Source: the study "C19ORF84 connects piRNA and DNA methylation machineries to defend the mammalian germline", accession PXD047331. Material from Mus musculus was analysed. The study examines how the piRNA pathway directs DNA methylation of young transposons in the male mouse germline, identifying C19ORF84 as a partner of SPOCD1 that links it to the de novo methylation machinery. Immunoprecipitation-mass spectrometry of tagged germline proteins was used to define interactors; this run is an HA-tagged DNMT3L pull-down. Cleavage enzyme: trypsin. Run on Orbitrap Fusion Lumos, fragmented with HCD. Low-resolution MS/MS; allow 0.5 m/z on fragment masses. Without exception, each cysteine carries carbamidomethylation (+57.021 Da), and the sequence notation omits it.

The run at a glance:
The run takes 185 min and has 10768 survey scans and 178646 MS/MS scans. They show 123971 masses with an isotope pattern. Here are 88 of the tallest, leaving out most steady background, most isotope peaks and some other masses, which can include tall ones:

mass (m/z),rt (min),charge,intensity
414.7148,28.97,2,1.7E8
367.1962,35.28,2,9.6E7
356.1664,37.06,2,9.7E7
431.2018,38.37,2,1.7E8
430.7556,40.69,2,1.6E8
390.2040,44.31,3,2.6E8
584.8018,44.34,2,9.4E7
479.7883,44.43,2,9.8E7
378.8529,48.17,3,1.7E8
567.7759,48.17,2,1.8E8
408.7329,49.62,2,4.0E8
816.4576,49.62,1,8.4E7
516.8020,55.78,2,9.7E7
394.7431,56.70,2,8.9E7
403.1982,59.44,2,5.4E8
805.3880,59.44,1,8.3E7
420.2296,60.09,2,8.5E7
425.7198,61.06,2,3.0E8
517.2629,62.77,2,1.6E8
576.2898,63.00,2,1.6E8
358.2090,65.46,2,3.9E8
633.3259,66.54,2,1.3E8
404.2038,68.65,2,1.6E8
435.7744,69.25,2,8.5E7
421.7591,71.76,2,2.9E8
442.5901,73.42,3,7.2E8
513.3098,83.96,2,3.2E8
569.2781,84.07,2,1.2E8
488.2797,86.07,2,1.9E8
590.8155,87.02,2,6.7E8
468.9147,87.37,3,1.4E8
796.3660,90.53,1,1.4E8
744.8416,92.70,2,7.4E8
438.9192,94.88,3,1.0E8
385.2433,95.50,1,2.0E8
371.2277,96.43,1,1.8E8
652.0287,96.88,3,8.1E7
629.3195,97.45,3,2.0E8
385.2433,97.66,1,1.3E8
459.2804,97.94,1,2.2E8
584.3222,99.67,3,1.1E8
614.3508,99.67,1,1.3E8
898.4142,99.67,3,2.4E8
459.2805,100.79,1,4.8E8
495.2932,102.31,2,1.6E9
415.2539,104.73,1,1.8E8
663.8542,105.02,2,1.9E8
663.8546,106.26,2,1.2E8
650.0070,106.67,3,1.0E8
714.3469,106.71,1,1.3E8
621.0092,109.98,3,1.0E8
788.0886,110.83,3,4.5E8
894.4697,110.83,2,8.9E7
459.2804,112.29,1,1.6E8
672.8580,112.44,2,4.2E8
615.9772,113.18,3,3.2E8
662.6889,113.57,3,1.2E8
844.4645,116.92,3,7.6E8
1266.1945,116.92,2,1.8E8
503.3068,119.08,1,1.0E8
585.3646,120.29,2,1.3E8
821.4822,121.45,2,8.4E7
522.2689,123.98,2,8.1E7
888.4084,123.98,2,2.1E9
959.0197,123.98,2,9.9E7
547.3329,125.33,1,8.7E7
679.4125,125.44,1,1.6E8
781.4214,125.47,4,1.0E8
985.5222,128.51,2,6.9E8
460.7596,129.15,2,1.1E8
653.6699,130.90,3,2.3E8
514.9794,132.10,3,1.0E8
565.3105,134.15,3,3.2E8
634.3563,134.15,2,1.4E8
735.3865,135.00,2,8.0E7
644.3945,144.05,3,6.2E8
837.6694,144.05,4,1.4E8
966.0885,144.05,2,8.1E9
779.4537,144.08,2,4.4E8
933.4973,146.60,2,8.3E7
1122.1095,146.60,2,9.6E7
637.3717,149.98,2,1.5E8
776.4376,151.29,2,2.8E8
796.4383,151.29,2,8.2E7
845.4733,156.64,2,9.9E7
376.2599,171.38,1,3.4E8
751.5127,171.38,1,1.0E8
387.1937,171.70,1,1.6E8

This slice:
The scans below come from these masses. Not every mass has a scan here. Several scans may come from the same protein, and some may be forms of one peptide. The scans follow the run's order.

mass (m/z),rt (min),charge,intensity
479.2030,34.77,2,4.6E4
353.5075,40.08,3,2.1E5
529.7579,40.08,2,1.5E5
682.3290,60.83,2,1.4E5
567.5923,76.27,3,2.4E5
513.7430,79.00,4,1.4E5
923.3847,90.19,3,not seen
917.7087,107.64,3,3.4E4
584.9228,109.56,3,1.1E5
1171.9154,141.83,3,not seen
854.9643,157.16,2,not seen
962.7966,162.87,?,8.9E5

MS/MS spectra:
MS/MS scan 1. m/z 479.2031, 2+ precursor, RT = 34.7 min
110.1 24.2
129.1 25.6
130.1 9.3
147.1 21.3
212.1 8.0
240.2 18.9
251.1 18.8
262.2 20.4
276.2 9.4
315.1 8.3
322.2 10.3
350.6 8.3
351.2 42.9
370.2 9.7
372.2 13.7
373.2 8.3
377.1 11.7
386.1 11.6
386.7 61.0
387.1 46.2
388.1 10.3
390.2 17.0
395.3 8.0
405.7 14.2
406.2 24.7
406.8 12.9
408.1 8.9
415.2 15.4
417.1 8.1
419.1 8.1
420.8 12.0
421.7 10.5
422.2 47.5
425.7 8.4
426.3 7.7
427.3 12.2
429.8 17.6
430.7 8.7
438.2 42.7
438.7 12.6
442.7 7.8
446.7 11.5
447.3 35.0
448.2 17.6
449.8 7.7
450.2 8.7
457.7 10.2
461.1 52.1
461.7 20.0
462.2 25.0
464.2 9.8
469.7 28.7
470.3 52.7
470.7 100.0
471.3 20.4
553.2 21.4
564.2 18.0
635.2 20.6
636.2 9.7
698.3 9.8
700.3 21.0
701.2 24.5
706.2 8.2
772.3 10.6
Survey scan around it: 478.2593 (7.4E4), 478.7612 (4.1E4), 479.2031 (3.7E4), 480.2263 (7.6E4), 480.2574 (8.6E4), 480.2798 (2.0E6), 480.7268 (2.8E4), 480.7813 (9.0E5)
Labelled peaks: 147.1 is y1+ +K, 262.2 is y2+ +D, 390.2 is y3+ +Q, 553.2 is y4+ +Y, 700.3 is y5+ +M[Oxidation], 129.1 is y1-H2O+, 372.2 is y3-H2O+, 240.2 is b2-H2O+, 387.1 is b3-H2O+, 377.1 is a3+, 470.3 is prec-H2O++
Best match: EQM[Oxidation]YQDK
Confidence: high, 98%

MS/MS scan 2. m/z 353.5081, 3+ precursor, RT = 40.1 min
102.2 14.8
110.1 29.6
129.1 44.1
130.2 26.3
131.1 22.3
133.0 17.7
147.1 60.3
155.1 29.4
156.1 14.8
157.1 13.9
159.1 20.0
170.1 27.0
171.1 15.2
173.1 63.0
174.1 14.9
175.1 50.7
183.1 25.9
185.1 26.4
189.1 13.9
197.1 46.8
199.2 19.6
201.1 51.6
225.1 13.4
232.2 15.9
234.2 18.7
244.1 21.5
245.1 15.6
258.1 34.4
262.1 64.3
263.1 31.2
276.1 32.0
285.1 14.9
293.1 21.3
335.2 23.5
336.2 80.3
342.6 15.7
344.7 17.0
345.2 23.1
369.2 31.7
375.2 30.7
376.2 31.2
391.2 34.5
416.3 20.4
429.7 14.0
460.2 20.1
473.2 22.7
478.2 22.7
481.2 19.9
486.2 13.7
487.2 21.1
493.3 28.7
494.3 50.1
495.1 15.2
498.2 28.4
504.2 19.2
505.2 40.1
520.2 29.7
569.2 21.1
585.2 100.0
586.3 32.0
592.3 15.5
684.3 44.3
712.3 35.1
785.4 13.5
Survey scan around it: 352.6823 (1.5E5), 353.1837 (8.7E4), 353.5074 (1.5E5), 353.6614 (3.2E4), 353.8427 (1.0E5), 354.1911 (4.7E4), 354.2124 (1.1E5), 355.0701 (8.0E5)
Labelled peaks: 175.1 is y1+ +R, 232.2 is y2+ +G, 369.2 is y3+ +H, 185.1 is y3++, 498.2 is y4+ +E, 585.2 is y5+ +S, 293.1 is y5++, 684.3 is y6+ +V, 342.6 is y6++, 785.4 is y7+ +T, 473.2 is y8++ +C, 375.2 is b3+ +ICT, 481.2 is y4-NH3+, 110.1 is imm. H, 586.3 is y5+ 13C
Best match: ICTVSEHGR
Confidence: high, 99%

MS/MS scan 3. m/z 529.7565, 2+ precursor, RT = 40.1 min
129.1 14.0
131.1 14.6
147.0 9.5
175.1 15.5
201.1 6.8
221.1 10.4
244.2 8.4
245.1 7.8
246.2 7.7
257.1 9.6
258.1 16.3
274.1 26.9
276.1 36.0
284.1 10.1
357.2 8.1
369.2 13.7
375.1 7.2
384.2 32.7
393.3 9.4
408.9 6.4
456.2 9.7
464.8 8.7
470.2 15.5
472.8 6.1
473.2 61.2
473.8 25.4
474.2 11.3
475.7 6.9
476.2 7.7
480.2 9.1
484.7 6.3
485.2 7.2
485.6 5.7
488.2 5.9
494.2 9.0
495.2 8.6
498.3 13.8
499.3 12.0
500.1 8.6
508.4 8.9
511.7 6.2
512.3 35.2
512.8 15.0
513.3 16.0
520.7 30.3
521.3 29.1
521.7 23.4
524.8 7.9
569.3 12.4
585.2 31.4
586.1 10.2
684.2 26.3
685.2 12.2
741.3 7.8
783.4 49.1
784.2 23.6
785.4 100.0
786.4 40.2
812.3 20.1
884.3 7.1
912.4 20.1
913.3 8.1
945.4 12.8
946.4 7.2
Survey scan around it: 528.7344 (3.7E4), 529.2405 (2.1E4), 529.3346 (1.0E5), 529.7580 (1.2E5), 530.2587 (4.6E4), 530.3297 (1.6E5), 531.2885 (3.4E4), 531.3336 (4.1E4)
The same neutral mass as scan 2, in a different charge state and at about the same time. Shared peaks include scan 2's b3+, y1+, y3+, y4+, y5+, y6+, y7+ and y8++.
Labelled peaks: 175.1 is y1+ +R, 369.2 is y3+ +HG, 498.3 is y4+ +E, 585.2 is y5+ +S, 684.2 is y6+ +V, 785.4 is y7+ +T, 393.3 is y7++, 945.4 is y8+ +C, 473.2 is y8++, 274.1 is b2+ +IC, 375.1 is b3+ +T, 884.3 is b8+, 480.2 is y4-H2O+, 357.2 is b3-H2O+, 456.2 is b4-H2O+, 520.7 is prec-H2O++, 586.1 is y5+ 13C, 685.2 is y6+ 13C, 786.4 is y7+ 13C, 946.4 is y8+ 13C
Best match: ICTVSEHGR
Confidence: high, 99%

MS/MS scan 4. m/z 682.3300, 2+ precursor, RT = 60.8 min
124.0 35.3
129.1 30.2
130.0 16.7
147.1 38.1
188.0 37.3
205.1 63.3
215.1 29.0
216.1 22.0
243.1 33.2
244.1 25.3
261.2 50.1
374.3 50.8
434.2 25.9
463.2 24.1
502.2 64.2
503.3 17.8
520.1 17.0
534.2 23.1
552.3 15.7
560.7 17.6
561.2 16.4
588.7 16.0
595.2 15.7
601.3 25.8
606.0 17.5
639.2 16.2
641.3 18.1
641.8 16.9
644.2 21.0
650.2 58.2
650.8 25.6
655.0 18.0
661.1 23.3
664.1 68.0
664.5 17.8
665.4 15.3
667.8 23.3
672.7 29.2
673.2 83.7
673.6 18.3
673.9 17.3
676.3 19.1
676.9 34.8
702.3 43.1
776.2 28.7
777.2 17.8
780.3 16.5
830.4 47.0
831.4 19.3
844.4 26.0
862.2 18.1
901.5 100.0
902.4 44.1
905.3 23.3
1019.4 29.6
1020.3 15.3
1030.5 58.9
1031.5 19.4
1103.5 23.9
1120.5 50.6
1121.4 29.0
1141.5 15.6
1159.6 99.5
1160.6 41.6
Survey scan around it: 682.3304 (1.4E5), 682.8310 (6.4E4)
Labelled peaks: 147.1 is y1+ +K, 261.2 is y2+ +N, 374.3 is y3+ +L, 502.2 is y4+ +Q, 601.3 is y5+ +V, 702.3 is y6+ +T, 830.4 is y7+ +Q, 901.5 is y8+ +A, 1030.5 is y9+ +E, 1159.6 is y10+ +E, 205.1 is b2+ +GM[Oxidation], 463.2 is b4+ +EE, 534.2 is b5+ +A, 862.2 is b8+ +QTV, 1103.5 is b10+ +QL, 129.1 is y1-H2O+, 243.1 is y2-H2O+, 1141.5 is y10-H2O+, 644.2 is b6-H2O+, 844.4 is b8-H2O+, 673.2 is prec-H2O++, 503.3 is y4+ 13C, 831.4 is y7+ 13C, 902.4 is y8+ 13C, 1031.5 is y9+ 13C, 1160.6 is y10+ 13C
Best match: GM[Oxidation]EEAQTVQLNK
Confidence: high, 99%

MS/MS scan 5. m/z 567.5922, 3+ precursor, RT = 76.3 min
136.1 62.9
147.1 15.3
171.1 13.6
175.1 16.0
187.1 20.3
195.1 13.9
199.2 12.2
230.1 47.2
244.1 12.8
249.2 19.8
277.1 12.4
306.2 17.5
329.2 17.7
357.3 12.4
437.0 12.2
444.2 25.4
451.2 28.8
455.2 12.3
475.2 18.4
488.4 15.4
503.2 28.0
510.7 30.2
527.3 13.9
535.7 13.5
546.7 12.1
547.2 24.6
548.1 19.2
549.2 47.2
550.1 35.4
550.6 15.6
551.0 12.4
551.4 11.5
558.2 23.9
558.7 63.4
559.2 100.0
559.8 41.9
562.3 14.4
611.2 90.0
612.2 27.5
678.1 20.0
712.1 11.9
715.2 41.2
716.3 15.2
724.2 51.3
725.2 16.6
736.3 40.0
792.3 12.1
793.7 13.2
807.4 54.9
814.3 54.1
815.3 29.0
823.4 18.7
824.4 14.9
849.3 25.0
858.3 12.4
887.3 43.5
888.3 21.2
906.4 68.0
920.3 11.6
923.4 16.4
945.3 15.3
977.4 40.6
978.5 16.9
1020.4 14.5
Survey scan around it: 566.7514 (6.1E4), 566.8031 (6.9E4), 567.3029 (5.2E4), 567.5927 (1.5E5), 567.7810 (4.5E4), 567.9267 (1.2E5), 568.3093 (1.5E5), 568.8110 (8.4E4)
Labelled peaks: 175.1 is y1+ +R, 451.2 is y3+ +EM[Oxidation], 611.2 is y4+ +C, 306.2 is y4++, 724.2 is y5+ +L, 887.3 is y6+ +Y, 444.2 is y6++, 715.2 is b7+, 814.3 is b8+ +V, 977.4 is b9+ +Y, 136.1 is imm. Y, 612.2 is y4+ 13C, 716.3 is b7+ 13C, 725.2 is y5+ 13C, 815.3 is b8+ 13C, 888.3 is y6+ 13C, 978.5 is b9+ 13C
Best match: LKADDDGVYLCEM[Oxidation]R
Confidence: high, 99%

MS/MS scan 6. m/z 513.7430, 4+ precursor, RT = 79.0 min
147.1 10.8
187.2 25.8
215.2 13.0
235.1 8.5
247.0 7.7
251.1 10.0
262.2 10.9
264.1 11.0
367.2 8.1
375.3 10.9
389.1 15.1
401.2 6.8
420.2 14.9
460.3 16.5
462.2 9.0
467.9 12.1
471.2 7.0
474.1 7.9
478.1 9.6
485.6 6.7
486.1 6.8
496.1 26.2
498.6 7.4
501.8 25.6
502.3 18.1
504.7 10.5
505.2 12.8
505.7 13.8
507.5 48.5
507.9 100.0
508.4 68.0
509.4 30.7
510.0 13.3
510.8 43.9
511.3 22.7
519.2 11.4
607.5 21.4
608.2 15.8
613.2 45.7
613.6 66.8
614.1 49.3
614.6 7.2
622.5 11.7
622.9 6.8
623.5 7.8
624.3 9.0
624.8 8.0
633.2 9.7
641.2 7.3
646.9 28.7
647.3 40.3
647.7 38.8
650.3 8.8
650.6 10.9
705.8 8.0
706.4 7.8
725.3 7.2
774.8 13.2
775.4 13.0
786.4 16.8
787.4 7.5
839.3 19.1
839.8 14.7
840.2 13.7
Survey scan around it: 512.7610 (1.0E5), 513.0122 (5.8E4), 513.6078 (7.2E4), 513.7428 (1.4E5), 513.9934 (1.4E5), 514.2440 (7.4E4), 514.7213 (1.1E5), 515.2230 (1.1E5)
Labelled peaks: 147.1 is y1+ +K, 496.1 is y3+ +WY, 633.2 is y4+ +H, 467.9 is y7++ +TTV, 725.3 is y11++, 774.8 is y12++ +V, 839.3 is y13++ +E, 613.6 is y14+++ +C, 647.3 is y15+++ +T, 215.2 is b2+ +LT, 375.3 is b3+ +C, 502.3 is b8++, 486.1 is b4-H2O+, 187.2 is a2+
Best match: LTCEVDREDTTVHWYK
Confidence: high, 99%

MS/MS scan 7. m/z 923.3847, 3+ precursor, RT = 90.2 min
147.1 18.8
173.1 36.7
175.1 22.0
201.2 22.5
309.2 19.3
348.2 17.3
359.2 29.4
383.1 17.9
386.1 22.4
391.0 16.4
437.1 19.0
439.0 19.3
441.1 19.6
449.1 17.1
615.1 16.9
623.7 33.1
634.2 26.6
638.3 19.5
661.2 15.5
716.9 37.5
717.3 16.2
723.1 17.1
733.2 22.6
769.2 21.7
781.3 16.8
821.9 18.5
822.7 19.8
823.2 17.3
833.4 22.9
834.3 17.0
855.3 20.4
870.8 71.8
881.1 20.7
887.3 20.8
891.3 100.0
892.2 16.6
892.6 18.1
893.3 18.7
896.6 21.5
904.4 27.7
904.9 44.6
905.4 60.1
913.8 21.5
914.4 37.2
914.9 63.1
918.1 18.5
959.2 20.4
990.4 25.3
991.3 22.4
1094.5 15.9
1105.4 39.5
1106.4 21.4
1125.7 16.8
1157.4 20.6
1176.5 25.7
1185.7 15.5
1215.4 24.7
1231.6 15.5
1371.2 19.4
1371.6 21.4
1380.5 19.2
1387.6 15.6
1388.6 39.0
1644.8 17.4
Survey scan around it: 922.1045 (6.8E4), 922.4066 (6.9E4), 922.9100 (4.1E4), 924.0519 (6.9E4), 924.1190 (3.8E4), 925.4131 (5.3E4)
Labelled peaks: 175.1 is y1+ +R, 359.2 is y3+ +PS, 634.2 is y5+ +CD, 733.2 is y6+ +V, 891.3 is y8+ +GT, 990.4 is y9+ +V, 1105.4 is y10+ +D, 1176.5 is y11+ +A, 1380.5 is y13+ +GM[Oxidation], 855.3 is y16++ +DTL, 661.2 is b6+, 638.3 is b11++, 1388.6 is b12+ +L, 781.3 is b7-NH3+, 1157.4 is b10-NH3+, 892.2 is y8+ 13C, 1106.4 is y10+ 13C
Best match: QDLCGSHTCDTLGM[Oxidation]ADVGTVCDPSR
Confidence: high, 99%

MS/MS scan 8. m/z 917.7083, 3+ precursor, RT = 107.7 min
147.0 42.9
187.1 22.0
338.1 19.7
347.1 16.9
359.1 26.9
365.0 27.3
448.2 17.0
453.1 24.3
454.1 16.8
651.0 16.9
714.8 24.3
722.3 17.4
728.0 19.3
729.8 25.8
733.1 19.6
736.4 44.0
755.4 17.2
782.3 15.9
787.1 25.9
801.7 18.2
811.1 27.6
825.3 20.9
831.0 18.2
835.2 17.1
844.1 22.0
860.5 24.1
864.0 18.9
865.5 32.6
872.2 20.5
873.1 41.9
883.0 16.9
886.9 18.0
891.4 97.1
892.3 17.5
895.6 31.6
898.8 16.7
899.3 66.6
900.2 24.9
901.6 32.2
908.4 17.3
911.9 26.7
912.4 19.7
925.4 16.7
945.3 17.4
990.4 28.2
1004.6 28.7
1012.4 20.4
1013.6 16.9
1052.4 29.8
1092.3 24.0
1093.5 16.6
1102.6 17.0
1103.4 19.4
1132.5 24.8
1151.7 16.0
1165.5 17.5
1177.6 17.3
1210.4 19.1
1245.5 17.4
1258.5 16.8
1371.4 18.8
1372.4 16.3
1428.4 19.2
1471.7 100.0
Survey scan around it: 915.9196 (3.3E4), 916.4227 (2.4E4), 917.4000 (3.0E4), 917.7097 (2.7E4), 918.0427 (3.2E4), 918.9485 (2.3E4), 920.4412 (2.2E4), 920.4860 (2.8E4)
Relative to scan 7, the neutral mass is about 17.03 Da lighter. The peaks in common include scan 7's y3+, y6+, y8+ and y9+. Shifted by that mass: scan 7's b12+ to 1371.4.
Labelled peaks: 359.1 is y3+ +PSR, 733.1 is y6+ +VCD, 891.4 is y8+ +GT, 990.4 is y9+ +V, 1258.5 is b11+, 1371.4 is b12+ +L, 1428.4 is b13+ +G, 714.8 is b13++, 1245.5 is b23++, 911.9 is prec-H2O+++, 892.3 is y8+ 13C, 1372.4 is b12+ 13C
Best match: [Gln->pyro-Glu]-QDLCGSHTCDTLGM[Oxidation]ADVGTVCDPSR
Confidence: fairly high, 90%

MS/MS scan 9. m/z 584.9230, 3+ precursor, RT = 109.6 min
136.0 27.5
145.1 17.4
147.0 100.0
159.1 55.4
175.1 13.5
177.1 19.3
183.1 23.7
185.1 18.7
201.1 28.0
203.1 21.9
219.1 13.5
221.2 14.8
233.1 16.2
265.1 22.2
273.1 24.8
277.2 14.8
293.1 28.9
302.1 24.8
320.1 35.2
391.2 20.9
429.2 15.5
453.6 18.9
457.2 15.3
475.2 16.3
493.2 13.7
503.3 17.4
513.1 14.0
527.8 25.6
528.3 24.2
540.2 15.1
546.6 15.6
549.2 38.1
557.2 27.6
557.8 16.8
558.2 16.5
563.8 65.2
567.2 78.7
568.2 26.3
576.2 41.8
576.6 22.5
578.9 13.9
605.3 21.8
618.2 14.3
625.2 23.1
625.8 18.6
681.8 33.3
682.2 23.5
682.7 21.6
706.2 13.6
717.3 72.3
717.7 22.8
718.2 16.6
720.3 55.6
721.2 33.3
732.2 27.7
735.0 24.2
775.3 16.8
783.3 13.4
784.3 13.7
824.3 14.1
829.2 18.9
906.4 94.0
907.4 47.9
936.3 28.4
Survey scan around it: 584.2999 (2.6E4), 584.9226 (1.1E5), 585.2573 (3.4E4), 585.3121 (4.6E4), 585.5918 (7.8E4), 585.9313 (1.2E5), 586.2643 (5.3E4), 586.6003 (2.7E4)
Labelled peaks: 147.0 is y1+ +K, 605.3 is y5+, 720.3 is y6+ +D, 906.4 is y7+ +W, 453.6 is y7++, 503.3 is y8++ +V, 625.2 is y10++ +DE, 681.8 is y11++ +L, 717.3 is y12++ +A, 320.1 is b3+ +DGM[Oxidation], 391.2 is b4+ +A, 618.2 is b11++, 302.1 is b3-H2O+, 145.1 is a2+, 159.1 is imm. W, 721.2 is y6+ 13C, 907.4 is y7+ 13C
Best match: DGM[Oxidation]ALDEVWDSSHFK
Confidence: high, 99%

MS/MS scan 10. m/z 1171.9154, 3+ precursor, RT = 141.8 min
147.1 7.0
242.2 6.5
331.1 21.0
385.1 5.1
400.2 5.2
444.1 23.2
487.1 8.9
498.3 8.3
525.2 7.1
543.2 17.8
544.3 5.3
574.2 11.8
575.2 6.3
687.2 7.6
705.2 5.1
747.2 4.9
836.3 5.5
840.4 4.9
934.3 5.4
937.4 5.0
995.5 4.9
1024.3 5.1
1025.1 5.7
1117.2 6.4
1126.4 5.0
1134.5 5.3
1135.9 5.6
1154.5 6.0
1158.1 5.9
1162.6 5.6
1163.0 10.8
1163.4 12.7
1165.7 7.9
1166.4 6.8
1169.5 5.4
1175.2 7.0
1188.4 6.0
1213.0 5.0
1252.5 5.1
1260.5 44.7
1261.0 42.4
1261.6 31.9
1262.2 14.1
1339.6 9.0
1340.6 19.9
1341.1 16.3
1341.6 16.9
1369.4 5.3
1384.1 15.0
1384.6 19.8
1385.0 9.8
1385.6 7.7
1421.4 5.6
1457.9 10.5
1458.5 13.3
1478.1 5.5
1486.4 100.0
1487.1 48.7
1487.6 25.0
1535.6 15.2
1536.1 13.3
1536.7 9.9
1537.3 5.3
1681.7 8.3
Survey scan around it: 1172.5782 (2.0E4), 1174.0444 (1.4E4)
Labelled peaks: 147.1 is y1+ +K, 487.1 is y4+ +PQD, 574.2 is y5+ +S, 687.2 is y6+ +L, 937.4 is y8+ +HI, 1339.6 is y12+, 1681.7 is y15+ +TIQ, 1134.5 is y21++, 1260.5 is y24++ +PGV, 1340.6 is y25++ +C, 1384.6 is y26++ +S, 1457.9 is y27++ +F, 1486.4 is y28++ +G, 1535.6 is y29++ +V, 331.1 is b4+, 444.1 is b5+ +L, 543.2 is b6+ +V, 747.2 is b8+ +GF, 525.2 is b6-H2O+, 544.3 is b6+ 13C
Best match: DSGALVGFSCPGVQDSAALTIQESSVHILSPQDK
Confidence: fairly high, 90%

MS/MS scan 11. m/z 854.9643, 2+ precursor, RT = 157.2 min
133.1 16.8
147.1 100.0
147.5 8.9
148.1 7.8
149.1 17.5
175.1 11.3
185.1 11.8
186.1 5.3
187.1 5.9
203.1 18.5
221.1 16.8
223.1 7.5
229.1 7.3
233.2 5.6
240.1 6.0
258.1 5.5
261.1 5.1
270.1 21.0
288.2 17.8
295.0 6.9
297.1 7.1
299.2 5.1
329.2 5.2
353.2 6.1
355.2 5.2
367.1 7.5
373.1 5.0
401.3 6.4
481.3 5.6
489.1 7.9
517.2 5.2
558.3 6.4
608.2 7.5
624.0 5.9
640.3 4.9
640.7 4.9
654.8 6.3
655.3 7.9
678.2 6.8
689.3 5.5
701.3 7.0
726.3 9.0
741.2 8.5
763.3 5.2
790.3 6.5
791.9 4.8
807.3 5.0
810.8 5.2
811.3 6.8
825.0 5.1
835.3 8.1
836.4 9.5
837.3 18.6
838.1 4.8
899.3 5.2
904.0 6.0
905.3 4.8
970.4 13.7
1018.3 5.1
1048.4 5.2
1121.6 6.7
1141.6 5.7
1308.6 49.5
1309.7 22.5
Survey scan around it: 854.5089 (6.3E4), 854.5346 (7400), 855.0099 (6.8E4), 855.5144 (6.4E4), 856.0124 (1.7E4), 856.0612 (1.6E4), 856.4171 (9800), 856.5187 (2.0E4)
Labelled peaks: 701.3 is y5+, 970.4 is y8+ +AVV, 1308.6 is y12+, 175.1 is b2+ +SS, 288.2 is b3+ +L, 401.3 is b4+ +L, 640.3 is b7+ +PAA, 270.1 is b3-H2O+, 147.1 is y1+ or a2+, 1309.7 is y12+ 13C
Best match: SSLLPAAVAVVDEYFK
Confidence: high, 99%

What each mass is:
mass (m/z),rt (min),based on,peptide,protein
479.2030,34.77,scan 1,EQM[Oxidation]YQDK,Suds3
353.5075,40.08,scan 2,ICTVSEHGR,Obsl1
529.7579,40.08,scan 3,ICTVSEHGR,Obsl1
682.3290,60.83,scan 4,GM[Oxidation]EEAQTVQLNK,Vps37b
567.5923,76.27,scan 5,LKADDDGVYLCEM[Oxidation]R,Obsl1
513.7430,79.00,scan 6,LTCEVDREDTTVHWYK,Obsl1
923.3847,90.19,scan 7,QDLCGSHTCDTLGM[Oxidation]ADVGTVCDPSR,Adamts1
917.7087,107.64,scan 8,[Gln->pyro-Glu]-QDLCGSHTCDTLGM[Oxidation]ADVGTVCDPSR,Adamts1
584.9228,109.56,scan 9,DGM[Oxidation]ALDEVWDSSHFK,Obsl1
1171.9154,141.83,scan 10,DSGALVGFSCPGVQDSAALTIQESSVHILSPQDK,Obsl1
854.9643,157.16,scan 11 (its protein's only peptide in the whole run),SSLLPAAVAVVDEYFK,Zbed6 (rests on one peptide)
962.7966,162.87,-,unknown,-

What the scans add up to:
- Scans 2, 3, 5, 6, 9 and 10: 5 peptides of Obscurin-like protein 1 (Obsl1, D3YYU8). These scans cover residues 164-178, 402-415, 592-600, 690-723 and 827-842 of its 1804 residues.